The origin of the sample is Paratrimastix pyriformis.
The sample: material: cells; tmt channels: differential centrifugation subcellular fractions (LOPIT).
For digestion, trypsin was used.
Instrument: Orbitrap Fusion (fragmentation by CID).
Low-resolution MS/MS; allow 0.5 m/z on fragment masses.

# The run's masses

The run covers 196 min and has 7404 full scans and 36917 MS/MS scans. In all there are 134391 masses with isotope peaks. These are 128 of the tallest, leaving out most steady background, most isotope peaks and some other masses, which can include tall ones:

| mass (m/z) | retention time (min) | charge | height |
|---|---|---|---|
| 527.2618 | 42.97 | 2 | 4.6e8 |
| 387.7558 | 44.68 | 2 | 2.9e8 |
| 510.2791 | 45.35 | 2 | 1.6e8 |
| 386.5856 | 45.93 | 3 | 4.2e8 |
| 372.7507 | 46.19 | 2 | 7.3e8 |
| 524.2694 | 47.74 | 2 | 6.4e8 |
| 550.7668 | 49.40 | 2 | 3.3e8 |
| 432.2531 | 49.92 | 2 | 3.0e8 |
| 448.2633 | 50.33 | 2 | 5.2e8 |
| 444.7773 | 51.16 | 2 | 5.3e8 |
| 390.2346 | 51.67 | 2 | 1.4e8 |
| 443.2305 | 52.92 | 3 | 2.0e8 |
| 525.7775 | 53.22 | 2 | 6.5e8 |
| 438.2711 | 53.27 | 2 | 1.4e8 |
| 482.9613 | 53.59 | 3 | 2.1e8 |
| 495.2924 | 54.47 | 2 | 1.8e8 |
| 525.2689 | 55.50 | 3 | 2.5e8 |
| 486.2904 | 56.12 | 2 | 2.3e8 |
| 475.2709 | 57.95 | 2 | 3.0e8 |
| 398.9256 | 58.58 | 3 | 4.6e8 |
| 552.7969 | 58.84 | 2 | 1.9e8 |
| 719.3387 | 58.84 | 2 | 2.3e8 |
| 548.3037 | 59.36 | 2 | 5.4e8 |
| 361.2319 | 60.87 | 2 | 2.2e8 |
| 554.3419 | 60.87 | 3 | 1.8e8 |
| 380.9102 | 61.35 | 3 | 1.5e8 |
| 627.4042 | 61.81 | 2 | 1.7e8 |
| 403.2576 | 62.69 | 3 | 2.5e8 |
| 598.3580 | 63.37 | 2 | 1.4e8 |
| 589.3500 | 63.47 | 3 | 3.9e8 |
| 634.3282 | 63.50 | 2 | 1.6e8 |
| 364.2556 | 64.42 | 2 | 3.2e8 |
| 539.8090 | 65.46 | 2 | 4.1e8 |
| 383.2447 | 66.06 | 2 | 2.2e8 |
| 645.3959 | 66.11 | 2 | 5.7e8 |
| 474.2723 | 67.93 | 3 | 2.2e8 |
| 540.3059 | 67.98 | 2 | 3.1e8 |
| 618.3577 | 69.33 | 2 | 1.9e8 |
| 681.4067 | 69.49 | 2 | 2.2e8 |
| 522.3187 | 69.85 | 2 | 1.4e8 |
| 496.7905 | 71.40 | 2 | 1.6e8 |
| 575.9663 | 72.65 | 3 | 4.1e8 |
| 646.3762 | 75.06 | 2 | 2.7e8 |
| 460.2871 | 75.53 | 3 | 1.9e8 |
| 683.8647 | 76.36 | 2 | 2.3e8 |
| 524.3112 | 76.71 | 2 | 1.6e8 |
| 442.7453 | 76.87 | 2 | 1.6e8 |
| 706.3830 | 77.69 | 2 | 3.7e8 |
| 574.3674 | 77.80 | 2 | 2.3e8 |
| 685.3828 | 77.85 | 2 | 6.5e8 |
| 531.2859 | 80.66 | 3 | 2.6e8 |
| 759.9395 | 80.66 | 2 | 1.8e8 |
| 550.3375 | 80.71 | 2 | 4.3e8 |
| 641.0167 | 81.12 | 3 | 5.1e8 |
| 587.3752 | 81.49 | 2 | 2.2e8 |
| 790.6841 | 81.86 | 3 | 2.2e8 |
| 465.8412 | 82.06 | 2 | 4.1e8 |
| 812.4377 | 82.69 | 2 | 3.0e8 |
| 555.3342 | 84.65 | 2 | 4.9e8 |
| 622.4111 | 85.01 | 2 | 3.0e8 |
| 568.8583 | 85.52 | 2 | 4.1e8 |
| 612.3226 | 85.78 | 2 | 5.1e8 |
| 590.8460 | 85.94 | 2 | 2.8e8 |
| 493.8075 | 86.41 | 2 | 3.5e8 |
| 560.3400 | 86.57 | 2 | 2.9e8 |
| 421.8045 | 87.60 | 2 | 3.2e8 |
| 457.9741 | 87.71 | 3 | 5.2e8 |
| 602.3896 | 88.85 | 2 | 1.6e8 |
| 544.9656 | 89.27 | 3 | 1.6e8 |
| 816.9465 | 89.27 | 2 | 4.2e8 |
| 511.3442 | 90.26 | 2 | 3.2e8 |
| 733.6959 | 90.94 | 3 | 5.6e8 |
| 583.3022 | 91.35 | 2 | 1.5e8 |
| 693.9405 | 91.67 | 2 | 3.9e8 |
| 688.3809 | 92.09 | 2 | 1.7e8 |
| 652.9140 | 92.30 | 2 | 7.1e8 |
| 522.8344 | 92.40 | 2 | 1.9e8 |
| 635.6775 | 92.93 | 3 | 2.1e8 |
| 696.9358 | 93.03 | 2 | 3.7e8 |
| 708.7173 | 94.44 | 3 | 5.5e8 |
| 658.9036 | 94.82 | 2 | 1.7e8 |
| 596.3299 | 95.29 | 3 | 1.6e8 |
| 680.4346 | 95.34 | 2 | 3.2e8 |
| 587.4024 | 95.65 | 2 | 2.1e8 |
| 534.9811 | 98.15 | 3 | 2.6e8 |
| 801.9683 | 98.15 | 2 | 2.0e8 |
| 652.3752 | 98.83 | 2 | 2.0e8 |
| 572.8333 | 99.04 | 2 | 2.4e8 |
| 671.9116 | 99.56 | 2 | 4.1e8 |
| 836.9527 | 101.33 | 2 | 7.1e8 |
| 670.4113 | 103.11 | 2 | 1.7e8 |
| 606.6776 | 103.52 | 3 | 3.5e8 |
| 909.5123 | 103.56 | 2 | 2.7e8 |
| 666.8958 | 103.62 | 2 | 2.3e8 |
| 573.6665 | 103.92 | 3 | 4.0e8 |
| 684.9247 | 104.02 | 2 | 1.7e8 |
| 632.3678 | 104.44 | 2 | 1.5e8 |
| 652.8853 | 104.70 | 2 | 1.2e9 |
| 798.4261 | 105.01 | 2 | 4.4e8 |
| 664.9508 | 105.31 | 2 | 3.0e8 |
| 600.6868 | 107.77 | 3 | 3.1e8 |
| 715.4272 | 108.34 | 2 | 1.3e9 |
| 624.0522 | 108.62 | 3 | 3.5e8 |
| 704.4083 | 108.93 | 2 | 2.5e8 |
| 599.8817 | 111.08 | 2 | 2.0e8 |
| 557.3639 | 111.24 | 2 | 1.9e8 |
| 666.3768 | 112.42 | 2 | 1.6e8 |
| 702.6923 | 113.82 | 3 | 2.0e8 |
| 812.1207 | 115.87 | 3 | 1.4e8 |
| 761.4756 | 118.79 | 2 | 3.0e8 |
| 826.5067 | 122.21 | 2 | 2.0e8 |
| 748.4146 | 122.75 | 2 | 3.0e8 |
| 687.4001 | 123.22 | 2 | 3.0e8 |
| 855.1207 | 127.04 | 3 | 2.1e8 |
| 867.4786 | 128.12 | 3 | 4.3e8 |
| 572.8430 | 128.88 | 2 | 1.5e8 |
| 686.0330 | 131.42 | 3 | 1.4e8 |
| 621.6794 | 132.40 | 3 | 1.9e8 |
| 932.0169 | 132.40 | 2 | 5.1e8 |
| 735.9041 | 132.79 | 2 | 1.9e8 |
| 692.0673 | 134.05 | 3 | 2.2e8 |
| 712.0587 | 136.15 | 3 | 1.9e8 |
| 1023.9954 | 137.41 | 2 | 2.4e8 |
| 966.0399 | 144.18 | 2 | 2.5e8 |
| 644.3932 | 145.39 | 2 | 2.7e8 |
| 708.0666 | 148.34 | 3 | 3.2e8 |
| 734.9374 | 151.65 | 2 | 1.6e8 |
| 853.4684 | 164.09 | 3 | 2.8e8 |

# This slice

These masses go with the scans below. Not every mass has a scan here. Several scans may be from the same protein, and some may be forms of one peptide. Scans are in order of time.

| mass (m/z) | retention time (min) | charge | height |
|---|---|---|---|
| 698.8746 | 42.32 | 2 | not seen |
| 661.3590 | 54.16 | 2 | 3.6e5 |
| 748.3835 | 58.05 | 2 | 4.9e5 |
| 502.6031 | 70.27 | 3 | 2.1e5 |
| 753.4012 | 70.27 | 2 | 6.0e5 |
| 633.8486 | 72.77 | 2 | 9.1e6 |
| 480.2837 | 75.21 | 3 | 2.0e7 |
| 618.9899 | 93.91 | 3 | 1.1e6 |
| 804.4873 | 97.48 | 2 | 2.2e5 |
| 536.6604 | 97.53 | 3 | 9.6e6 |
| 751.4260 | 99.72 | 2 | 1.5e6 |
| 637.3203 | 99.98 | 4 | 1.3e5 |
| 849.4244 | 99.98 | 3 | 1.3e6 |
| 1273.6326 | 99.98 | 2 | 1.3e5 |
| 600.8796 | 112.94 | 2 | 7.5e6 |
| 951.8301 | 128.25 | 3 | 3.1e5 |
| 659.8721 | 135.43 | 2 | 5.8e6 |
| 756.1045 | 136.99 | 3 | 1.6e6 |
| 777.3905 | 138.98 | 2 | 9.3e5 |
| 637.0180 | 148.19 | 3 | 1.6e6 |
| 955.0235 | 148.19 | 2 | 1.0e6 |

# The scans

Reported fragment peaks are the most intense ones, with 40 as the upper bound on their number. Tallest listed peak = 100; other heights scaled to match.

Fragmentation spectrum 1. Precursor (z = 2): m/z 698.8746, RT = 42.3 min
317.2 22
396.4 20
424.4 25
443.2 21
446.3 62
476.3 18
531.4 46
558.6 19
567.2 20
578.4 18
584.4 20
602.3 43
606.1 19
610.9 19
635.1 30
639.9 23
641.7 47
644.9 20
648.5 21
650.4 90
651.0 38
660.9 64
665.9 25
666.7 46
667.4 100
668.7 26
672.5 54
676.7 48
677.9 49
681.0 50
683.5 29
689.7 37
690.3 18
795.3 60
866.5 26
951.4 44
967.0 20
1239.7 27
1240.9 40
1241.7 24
Ion assignments:
| m/z | ion |
|---|---|
| 317.2 | y3 or b1 |
| 446.3 | y4 |
| 476.3 | b7++ |
| 531.4 | b3 |
| 584.4 | b4-H2O |
| 602.3 | b4 |
| 689.7 | prec-H2O++ |
| 795.3 | y7 |
| 866.5 | y8 |
| 951.4 | b7 |
Putative peptide: [TMT6plex]-SLTAPHDEAAR - 99%

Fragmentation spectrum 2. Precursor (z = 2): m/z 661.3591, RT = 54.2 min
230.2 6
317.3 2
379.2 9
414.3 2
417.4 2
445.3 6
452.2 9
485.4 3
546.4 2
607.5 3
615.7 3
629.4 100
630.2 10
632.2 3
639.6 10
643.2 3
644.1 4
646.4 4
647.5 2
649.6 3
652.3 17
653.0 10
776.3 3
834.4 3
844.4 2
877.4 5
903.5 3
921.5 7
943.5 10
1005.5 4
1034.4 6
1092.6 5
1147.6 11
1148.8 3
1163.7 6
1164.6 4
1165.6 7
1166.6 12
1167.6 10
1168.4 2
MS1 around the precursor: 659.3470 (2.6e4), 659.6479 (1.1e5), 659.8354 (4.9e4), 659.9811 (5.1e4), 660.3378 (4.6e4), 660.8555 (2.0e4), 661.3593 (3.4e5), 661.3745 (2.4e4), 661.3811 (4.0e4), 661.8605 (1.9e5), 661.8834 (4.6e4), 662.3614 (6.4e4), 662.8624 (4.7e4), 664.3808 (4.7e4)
Ion assignments:
| m/z | ion |
|---|---|
| 317.3 | b1 |
| 417.4 | a2 |
| 445.3 | b2 |
| 546.4 | b3 |
| 652.3 | prec-H2O++ |
| 776.3 | y6 |
| 834.4 | b5 |
| 877.4 | y7 |
| 903.5 | b6-H2O |
| 921.5 | b6 |
| 1005.5 | y8 |
| 1034.4 | b7 |
| 1147.6 | b8 |
| 1148.8 | b8 isotope |
Putative peptide: [TMT6plex]-SQTC[Carbamidomethyl]QSILR - 99%

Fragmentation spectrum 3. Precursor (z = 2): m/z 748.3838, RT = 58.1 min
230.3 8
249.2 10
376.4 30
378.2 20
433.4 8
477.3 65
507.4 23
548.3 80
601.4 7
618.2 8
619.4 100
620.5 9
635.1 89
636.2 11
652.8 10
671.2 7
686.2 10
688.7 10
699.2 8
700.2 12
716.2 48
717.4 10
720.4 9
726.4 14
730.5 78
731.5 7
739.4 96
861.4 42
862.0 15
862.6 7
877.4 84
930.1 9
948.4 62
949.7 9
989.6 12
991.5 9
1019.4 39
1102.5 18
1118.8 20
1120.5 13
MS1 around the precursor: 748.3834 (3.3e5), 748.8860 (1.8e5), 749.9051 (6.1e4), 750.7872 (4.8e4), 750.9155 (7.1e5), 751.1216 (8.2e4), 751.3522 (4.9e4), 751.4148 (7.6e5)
Ion assignments: none made
Putative peptide: unidentified

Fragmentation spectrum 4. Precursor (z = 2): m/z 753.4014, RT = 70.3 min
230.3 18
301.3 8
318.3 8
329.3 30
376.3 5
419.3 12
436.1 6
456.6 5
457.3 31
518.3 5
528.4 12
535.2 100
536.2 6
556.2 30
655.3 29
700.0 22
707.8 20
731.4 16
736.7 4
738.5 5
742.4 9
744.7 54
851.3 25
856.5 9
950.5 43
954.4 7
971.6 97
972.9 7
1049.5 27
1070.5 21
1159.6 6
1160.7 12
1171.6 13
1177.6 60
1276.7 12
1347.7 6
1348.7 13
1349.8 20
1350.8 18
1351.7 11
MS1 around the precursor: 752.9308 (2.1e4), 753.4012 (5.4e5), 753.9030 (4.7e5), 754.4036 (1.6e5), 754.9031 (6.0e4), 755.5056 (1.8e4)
Ion assignments:
| m/z | ion |
|---|---|
| 301.3 | a1 |
| 329.3 | b1 |
| 419.3 | y3-NH3 |
| 436.1 | y3 |
| 457.3 | b2 |
| 518.3 | y4-NH3 |
| 528.4 | a3 |
| 535.2 | y4 |
| 536.2 | y4 isotope |
| 556.2 | b3 |
| 655.3 | b4 |
| 742.4 | b5 |
| 744.7 | prec-H2O++ |
| 851.3 | y7 |
| 856.5 | b6 |
| 950.5 | y8 |
| 954.4 | b7-NH3 |
| 971.6 | b7 |
| 1049.5 | y9 |
| 1070.5 | b8 |
| 1159.6 | y10-H2O |
| 1171.6 | b9 |
| 1177.6 | y10 |
Putative peptide: [TMT6plex]-VQVVSNDVTC[Carbamidomethyl]R - 99%

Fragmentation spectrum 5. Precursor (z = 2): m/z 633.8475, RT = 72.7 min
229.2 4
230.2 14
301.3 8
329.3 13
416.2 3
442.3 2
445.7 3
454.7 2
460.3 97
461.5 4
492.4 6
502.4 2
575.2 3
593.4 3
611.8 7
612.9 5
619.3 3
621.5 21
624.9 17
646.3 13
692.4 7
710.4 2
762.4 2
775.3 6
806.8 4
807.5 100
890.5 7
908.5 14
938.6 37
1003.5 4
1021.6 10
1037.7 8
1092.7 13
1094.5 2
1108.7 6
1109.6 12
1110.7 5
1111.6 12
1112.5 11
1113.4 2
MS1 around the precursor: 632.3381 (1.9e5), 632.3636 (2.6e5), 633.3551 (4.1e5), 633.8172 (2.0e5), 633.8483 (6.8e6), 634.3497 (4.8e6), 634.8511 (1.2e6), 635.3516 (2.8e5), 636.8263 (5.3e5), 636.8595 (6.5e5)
Ion assignments:
| m/z | ion |
|---|---|
| 229.2 | y2-NH3 |
| 301.3 | a1 |
| 329.3 | b1 |
| 442.3 | y4-H2O |
| 460.3 | y4 |
| 461.5 | y4 isotope |
| 492.4 | b2 |
| 575.2 | y5 |
| 593.4 | a3 |
| 621.5 | b3 |
| 624.9 | prec-H2O++ |
| 646.3 | y6 |
| 692.4 | b4 |
| 775.3 | y7 |
| 807.5 | b5 |
| 890.5 | b6-H2O |
| 908.5 | b6 |
| 938.6 | y8 |
| 1003.5 | b7-H2O |
| 1021.6 | b7 |
| 1092.7 | b8 |
Putative peptide: [TMT6plex]-VYEADTLAR - 99%

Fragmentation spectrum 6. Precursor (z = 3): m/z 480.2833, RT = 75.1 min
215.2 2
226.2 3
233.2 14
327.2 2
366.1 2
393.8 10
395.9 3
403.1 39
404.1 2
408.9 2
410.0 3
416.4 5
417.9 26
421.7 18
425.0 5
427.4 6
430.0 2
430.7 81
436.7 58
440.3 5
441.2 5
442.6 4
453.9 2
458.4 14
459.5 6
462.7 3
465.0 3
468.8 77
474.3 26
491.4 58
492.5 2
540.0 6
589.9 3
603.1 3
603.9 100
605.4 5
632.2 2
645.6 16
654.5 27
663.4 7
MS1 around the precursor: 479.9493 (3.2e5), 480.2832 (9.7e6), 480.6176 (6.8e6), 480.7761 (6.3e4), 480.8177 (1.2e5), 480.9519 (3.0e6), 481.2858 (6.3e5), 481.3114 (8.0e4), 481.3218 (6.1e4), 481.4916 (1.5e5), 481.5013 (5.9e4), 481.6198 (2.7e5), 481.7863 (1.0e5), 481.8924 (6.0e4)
Ion assignments:
| m/z | ion |
|---|---|
| 233.2 | y2 |
| 403.1 | b8+++ |
| 417.9 | b5++ |
| 436.7 | b9+++ |
| 440.3 | y4-H2O |
| 458.4 | y4 |
| 474.3 | prec-H2O+++ |
| 491.4 | b6++ |
| 540.0 | b7++ |
| 603.9 | b8++ |
| 605.4 | y5 |
| 645.6 | b9-H2O++ |
| 654.5 | b9++ |
Putative peptide: [TMT6plex]-RPLTHFPQTL - 80%

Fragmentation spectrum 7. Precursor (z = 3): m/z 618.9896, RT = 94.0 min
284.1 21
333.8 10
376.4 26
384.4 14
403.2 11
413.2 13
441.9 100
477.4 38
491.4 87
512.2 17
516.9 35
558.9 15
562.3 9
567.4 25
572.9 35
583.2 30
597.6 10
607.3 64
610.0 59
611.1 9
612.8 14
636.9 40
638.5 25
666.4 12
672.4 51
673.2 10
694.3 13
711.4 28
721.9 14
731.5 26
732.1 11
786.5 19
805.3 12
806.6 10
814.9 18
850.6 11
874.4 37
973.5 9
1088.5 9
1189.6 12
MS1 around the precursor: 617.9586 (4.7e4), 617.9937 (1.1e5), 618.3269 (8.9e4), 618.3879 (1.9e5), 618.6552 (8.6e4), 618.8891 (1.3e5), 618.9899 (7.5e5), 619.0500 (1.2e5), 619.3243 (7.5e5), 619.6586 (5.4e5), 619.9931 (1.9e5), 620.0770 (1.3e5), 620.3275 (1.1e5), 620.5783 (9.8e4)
Ion assignments:
| m/z | ion |
|---|---|
| 284.1 | y3 |
| 333.8 | b4++ |
| 384.4 | b5++ |
| 413.2 | y4 |
| 441.9 | b6++ |
| 491.4 | b7++ |
| 512.2 | y5 |
| 567.4 | b3 |
| 572.9 | b8++ |
| 583.2 | y6 |
| 636.9 | b9++ |
| 666.4 | b4 |
| 672.4 | b10++ |
| 694.3 | y7-NH3 |
| 711.4 | y7 |
| 721.9 | b11++ |
| 786.5 | b12++ |
| 814.9 | b13++ |
| 850.6 | b14++ |
| 874.4 | y8 |
| 973.5 | y9 |
| 1088.5 | y10 |
| 1189.6 | y11 |
Putative peptide: [TMT6plex]-ISHVTDVYQAVEGAH - 99%

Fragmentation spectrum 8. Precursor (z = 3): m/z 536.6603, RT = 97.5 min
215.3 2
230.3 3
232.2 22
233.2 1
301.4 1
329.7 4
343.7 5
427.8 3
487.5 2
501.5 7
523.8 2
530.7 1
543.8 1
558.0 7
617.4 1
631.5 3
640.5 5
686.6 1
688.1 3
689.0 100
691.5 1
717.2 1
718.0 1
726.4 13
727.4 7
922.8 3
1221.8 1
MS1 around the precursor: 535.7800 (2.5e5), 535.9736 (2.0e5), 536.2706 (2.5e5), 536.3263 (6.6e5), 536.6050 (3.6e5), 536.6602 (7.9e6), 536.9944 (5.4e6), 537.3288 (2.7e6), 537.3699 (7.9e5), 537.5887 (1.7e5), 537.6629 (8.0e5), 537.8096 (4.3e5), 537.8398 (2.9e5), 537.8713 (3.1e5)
Ion assignments:
| m/z | ion |
|---|---|
| 232.2 | y2 |
| 329.7 | b1 |
| 501.5 | b5++ |
| 558.0 | b6++ |
| 640.5 | y9++ |
| 689.0 | b8++ |
| 922.8 | y8 |
Putative peptide: [TMT6plex]-VK[TMT6plex]PAFIFDGR - 99%

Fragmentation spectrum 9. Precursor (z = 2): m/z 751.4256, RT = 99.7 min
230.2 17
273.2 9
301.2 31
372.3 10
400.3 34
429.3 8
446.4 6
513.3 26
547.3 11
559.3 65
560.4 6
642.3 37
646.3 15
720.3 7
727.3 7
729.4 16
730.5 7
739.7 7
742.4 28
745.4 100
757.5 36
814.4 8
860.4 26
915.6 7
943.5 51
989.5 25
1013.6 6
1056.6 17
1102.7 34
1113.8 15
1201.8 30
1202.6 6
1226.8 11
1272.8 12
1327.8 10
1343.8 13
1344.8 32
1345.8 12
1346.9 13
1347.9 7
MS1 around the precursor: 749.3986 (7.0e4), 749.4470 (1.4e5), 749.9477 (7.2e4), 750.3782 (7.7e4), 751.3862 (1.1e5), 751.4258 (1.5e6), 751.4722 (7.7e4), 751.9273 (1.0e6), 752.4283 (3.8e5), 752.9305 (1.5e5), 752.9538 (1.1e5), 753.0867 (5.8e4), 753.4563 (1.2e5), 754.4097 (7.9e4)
Ion assignments:
| m/z | ion |
|---|---|
| 273.2 | a1 |
| 301.2 | b1 |
| 372.3 | a2 |
| 400.3 | b2 |
| 429.3 | y4-NH3 |
| 446.4 | y4 |
| 513.3 | b3 |
| 559.3 | y5 |
| 560.4 | y5 isotope |
| 642.3 | b4 |
| 727.3 | y7-H2O |
| 729.4 | a5 |
| 742.4 | prec-H2O++ |
| 745.4 | y7 |
| 757.5 | b5 |
| 814.4 | b6 |
| 860.4 | y8 |
| 915.6 | a7 |
| 943.5 | b7 |
| 989.5 | y9 |
| 1056.6 | b8 |
| 1102.7 | y10 |
| 1113.8 | b9 |
| 1201.8 | y11 |
| 1202.6 | y11 isotope |
| 1226.8 | b10 |
| 1327.8 | b11 |
Putative peptide: [TMT6plex]-AVLEDGEIGLTR - 99%

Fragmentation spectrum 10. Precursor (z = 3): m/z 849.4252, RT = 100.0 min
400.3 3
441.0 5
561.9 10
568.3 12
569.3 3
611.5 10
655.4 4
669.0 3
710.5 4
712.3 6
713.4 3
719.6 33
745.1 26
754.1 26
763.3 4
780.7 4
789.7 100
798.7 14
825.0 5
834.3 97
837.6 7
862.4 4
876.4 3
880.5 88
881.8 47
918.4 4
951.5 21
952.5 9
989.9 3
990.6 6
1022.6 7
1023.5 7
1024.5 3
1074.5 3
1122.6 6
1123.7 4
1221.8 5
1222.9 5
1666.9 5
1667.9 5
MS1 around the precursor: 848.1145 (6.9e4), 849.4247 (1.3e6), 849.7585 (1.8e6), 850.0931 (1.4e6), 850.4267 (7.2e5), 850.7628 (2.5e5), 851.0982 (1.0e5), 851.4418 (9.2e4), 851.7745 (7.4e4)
Ion assignments:
| m/z | ion |
|---|---|
| 400.3 | y4 |
| 561.9 | b8++ |
| 568.3 | y6 |
| 569.3 | y6 isotope |
| 611.5 | b9++ |
| 655.4 | y7 |
| 712.3 | y8 |
| 713.4 | y8 isotope |
| 719.6 | b11++ |
| 754.1 | b12-H2O++ or y17-NH3++ |
| 789.7 | b13-H2O++ |
| 798.7 | b13++ |
| 825.0 | b14-H2O++ |
| 834.3 | b14++ |
| 862.4 | y10-H2O |
| 876.4 | b6 |
| 880.5 | y10 |
| 951.5 | y11 |
| 952.5 | y11 isotope |
| 989.9 | b18++ |
| 1022.6 | y12 |
| 1023.5 | b7 |
| 1024.5 | b7 isotope |
| 1122.6 | b8 |
| 1123.7 | b8 isotope |
| 1221.8 | b9 |
| 1222.9 | b9 isotope |
| 1666.9 | b14 |
| 1667.9 | b14 isotope |
Putative peptide: [TMT6plex]-ETAETDFVVDTSAAPAGSPAGPAR - 90%

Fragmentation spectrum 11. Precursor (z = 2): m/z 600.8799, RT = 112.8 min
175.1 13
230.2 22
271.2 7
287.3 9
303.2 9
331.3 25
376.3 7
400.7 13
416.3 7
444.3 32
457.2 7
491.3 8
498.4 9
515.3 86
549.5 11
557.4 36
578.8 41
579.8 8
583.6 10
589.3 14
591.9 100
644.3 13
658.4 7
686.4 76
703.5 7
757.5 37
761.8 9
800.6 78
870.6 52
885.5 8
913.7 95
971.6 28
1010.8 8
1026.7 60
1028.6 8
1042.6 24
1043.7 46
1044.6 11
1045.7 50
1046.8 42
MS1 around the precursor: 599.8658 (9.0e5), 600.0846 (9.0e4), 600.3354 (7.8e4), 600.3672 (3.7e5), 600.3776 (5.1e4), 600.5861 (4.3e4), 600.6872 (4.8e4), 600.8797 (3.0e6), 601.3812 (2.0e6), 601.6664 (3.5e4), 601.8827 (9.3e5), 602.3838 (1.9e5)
Ion assignments:
| m/z | ion |
|---|---|
| 175.1 | y1 |
| 271.2 | y2-NH3 |
| 303.2 | a1 |
| 331.3 | b1 |
| 416.3 | a2 |
| 444.3 | b2 |
| 498.4 | y4-NH3 |
| 515.3 | y4 |
| 557.4 | b3 |
| 591.9 | prec-H2O++ |
| 644.3 | y5 |
| 658.4 | a4 |
| 686.4 | b4 |
| 757.5 | y6 |
| 800.6 | b5 |
| 870.6 | y7 |
| 885.5 | a6 |
| 913.7 | b6 |
| 1026.7 | b7 |
Putative peptide: [TMT6plex]-TIIENLIR - 99%

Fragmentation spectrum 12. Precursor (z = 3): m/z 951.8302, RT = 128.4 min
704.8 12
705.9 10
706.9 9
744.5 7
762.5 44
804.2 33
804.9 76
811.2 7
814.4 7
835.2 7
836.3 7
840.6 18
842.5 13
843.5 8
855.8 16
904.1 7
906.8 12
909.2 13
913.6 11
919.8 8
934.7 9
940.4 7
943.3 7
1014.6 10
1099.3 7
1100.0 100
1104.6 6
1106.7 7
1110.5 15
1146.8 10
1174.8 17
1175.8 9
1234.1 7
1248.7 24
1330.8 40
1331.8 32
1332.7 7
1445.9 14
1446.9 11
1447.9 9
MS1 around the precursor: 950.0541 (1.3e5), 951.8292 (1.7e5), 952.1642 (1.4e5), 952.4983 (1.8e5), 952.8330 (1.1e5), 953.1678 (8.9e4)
Ion assignments:
| m/z | ion |
|---|---|
| 704.8 | b12++ or y19+++ |
| 762.5 | b13++ |
| 811.2 | b14++ |
| 840.6 | y15++ |
| 842.5 | b7 |
| 843.5 | b7 isotope |
| 909.2 | b16-H2O++ |
| 913.6 | b8 |
| 1014.6 | b9 |
| 1110.5 | b20++ |
| 1174.8 | b10 |
| 1175.8 | b10 isotope |
| 1330.8 | y12 |
| 1331.8 | y12 isotope |
| 1445.9 | y13 |
| 1446.9 | y13 isotope |
Putative peptide: [TMT6plex]-ASIGQGVATC[Carbamidomethyl]PHDPLTLAEALYPSR - 90%

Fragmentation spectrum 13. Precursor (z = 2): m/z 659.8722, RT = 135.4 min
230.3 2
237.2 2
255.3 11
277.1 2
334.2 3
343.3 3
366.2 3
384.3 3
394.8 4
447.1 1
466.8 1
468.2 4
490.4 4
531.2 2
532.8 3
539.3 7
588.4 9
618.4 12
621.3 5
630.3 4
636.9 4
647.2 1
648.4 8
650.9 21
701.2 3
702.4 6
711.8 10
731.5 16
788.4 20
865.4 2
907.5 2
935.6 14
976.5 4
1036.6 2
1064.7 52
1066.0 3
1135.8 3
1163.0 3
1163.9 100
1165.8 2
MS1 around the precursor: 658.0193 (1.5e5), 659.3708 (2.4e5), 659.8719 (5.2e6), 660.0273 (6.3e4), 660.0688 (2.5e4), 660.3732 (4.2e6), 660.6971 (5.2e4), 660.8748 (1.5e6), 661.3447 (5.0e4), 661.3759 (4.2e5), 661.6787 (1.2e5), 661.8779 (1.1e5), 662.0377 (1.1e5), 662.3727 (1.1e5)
Ion assignments:
| m/z | ion |
|---|---|
| 237.2 | y2-H2O |
| 255.3 | y2 |
| 343.3 | b1 |
| 366.2 | y3-H2O |
| 384.3 | y3 |
| 490.4 | b2 |
| 588.4 | y5 |
| 618.4 | b3 |
| 650.9 | prec-H2O++ |
| 701.2 | y6 |
| 731.5 | b4 |
| 788.4 | b5 |
| 935.6 | b6 |
| 976.5 | y8 |
| 1064.7 | b7 |
| 1135.8 | a8 |
| 1163.9 | b8 |
Putative peptide: [TMT6plex]-LFQIGFEVH - 99%

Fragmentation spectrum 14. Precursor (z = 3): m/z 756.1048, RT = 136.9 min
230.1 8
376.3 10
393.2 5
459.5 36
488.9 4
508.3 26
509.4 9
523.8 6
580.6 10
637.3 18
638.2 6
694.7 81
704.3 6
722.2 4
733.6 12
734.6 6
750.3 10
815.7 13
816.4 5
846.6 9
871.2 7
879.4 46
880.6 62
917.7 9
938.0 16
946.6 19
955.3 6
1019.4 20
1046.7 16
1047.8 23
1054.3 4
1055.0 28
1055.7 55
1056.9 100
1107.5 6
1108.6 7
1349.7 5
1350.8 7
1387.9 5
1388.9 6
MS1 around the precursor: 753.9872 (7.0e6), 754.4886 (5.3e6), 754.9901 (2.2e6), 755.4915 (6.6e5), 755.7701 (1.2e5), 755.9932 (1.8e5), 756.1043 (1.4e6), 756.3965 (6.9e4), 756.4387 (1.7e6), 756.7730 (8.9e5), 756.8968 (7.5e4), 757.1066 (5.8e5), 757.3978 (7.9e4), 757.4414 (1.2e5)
Ion assignments:
| m/z | ion |
|---|---|
| 376.3 | y1 |
| 393.2 | b1 |
| 459.5 | y4++ |
| 488.9 | b6++ |
| 508.3 | b2 |
| 509.4 | b2 isotope |
| 523.8 | y5++ |
| 580.6 | y6++ |
| 637.3 | b3 |
| 638.2 | b3 isotope |
| 694.7 | y8++ |
| 733.6 | y2 |
| 734.6 | y2 isotope |
| 815.7 | y10++ |
| 846.6 | y3 |
| 871.2 | y11-H2O++ |
| 879.4 | b5 |
| 917.7 | y4 |
| 938.0 | y12++ or b12-NH3++ |
| 1046.7 | y5 |
| 1107.5 | b7 |
| 1349.7 | b9 |
| 1387.9 | y8 |
| 1388.9 | y8 isotope |
Putative peptide: [TMT6plex]-YDELEPMIEALK[TMT6plex]K[TMT6plex] - 99%

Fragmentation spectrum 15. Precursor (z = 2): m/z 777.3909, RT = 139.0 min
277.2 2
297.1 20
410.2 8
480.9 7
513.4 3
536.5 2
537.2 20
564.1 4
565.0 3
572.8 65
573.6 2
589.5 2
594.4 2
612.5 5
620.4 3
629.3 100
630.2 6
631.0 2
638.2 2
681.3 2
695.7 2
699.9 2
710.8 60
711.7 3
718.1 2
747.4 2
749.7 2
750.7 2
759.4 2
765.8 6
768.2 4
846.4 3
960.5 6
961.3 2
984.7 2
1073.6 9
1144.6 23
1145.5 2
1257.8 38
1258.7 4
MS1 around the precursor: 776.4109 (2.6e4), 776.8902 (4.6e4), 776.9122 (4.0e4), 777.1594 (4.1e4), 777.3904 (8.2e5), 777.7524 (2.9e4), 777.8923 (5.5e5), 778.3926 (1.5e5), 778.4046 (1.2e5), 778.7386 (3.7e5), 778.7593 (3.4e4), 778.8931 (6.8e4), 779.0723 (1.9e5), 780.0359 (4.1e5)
Ion assignments:
| m/z | ion |
|---|---|
| 297.1 | y2 |
| 410.2 | y3 |
| 589.5 | b3 |
| 594.4 | y5 |
| 747.4 | a5 |
| 846.4 | b6 |
| 960.5 | b7 |
| 961.3 | b7 isotope |
| 1073.6 | b8 |
| 1144.6 | b9 |
| 1145.5 | b9 isotope |
| 1257.8 | b10 |
| 1258.7 | b10 isotope |
Putative peptide: [TMT6plex]-MLDEGANLAIYD - 99%

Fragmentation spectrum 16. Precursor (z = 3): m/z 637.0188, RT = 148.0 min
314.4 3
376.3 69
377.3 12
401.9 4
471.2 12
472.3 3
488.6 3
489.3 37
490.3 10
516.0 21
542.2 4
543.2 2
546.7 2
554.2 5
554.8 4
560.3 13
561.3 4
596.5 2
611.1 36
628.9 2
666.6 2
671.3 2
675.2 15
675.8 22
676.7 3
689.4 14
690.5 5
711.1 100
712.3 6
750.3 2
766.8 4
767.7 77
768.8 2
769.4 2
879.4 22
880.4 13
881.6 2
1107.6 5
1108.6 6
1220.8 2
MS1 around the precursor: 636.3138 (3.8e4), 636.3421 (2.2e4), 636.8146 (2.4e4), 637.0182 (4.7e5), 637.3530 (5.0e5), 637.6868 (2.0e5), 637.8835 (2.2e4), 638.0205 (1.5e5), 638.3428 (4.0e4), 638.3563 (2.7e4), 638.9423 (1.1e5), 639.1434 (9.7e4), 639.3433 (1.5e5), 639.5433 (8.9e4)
Relative to scan 14, this peptide measures about 357.26 Da lighter. Recurring here: scan 14's b5, b7 and y1. Moved by the same mass, divided by the ion's charge: scan 14's y3 to 489.3 (y2 here), y4 to 560.3 (y3 here), y5 to 689.4 (y4 here), y6++ to 401.9 (y5++ here), y8++ to 516.0 (y7++ here).
Ion assignments:
| m/z | ion |
|---|---|
| 376.3 | y1 |
| 377.3 | y1 isotope |
| 401.9 | y5++ |
| 489.3 | y2 |
| 490.3 | y2 isotope |
| 516.0 | y7++ |
| 554.2 | b7++ |
| 560.3 | y3 |
| 561.3 | y3 isotope |
| 611.1 | b8++ |
| 671.3 | y4-H2O |
| 675.8 | b9++ |
| 689.4 | y4 |
| 690.5 | y4 isotope |
| 711.1 | b10++ |
| 750.3 | b4 |
| 767.7 | b11++ |
| 879.4 | b5 |
| 880.4 | b5 isotope |
| 1107.6 | b7 |
Putative peptide: [TMT6plex]-YDELEPMIEALK[TMT6plex] - 99%

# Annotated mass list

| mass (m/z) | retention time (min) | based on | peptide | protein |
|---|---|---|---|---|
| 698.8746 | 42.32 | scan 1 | [TMT6plex]-SLTAPHDEAAR | Nucleoside hydrolase (A0ABQ8UEM3) |
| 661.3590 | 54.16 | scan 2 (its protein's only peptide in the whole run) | [TMT6plex]-SQTC[Carbamidomethyl]QSILR | Conserved oligomeric Golgi complex subunit 3 (A0ABQ8UBG5) (rests on one peptide) |
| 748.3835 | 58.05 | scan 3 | unknown | - |
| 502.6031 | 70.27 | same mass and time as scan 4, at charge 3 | [TMT6plex]-VQVVSNDVTC[Carbamidomethyl]R | Nucleoside hydrolase (A0ABQ8UEM3) |
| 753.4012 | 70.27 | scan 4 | [TMT6plex]-VQVVSNDVTC[Carbamidomethyl]R | Nucleoside hydrolase (A0ABQ8UEM3) |
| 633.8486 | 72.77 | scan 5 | [TMT6plex]-VYEADTLAR | non-specific serine/threonine protein kinase (A0ABQ8UD33) |
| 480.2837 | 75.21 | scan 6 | [TMT6plex]-RPLTHFPQTL (uncertain) | UDP-glucose 6-dehydrogenase (A0ABQ8U9G9), if the peptide is right |
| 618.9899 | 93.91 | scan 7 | [TMT6plex]-ISHVTDVYQAVEGAH | UDP-glucose 6-dehydrogenase (A0ABQ8U9G9) |
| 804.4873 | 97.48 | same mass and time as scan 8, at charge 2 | [TMT6plex]-VK[TMT6plex]PAFIFDGR | UDP-glucose 6-dehydrogenase (A0ABQ8U9G9) |
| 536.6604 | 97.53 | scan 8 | [TMT6plex]-VK[TMT6plex]PAFIFDGR | UDP-glucose 6-dehydrogenase (A0ABQ8U9G9) |
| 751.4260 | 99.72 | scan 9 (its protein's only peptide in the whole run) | [TMT6plex]-AVLEDGEIGLTR | Radial spoke protein 7 (A0ABQ8UDY9) (rests on one peptide) |
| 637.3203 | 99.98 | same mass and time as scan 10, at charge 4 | [TMT6plex]-ETAETDFVVDTSAAPAGSPAGPAR | Nucleoside hydrolase (A0ABQ8UEM3) |
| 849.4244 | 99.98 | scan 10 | [TMT6plex]-ETAETDFVVDTSAAPAGSPAGPAR | Nucleoside hydrolase (A0ABQ8UEM3) |
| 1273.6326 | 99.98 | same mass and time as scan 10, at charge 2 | [TMT6plex]-ETAETDFVVDTSAAPAGSPAGPAR | Nucleoside hydrolase (A0ABQ8UEM3) |
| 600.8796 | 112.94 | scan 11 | [TMT6plex]-TIIENLIR | non-specific serine/threonine protein kinase (A0ABQ8UD33) |
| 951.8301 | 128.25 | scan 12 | [TMT6plex]-ASIGQGVATC[Carbamidomethyl]PHDPLTLAEALYPSR | Nucleoside hydrolase (A0ABQ8UEM3) |
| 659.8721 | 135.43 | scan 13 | [TMT6plex]-LFQIGFEVH | UDP-glucose 6-dehydrogenase (A0ABQ8U9G9) |
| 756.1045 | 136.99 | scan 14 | [TMT6plex]-YDELEPMIEALK[TMT6plex]K[TMT6plex] | non-specific serine/threonine protein kinase (A0ABQ8UD33) |
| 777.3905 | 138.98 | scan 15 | [TMT6plex]-MLDEGANLAIYD | UDP-glucose 6-dehydrogenase (A0ABQ8U9G9) |
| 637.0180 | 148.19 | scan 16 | [TMT6plex]-YDELEPMIEALK[TMT6plex] | non-specific serine/threonine protein kinase (A0ABQ8UD33) |
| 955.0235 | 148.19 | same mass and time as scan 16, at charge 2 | [TMT6plex]-YDELEPMIEALK[TMT6plex] | non-specific serine/threonine protein kinase (A0ABQ8UD33) |

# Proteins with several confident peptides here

- Scans 1, 4, 10 and 12: 4 peptides of Nucleoside hydrolase (PAPYR_8496, A0ABQ8UEM3). These scans cover residues 158-168, 279-289, 331-355 and 369-392 of its 468 residues.
- Scans 5, 11, 14 and 16: 4 peptides of non-specific serine/threonine protein kinase (PAPYR_7445, A0ABQ8UD33). These scans cover residues 407-415, 655-662 and 964-976 of its 1125 residues.
- Scans 7, 8, 13 and 15: 4 peptides of UDP-glucose 6-dehydrogenase (PAPYR_8989, A0ABQ8U9G9). These scans cover residues 361-372, 403-417, 441-450 and 458-466 of its 480 residues. Scan 6 may belong here too.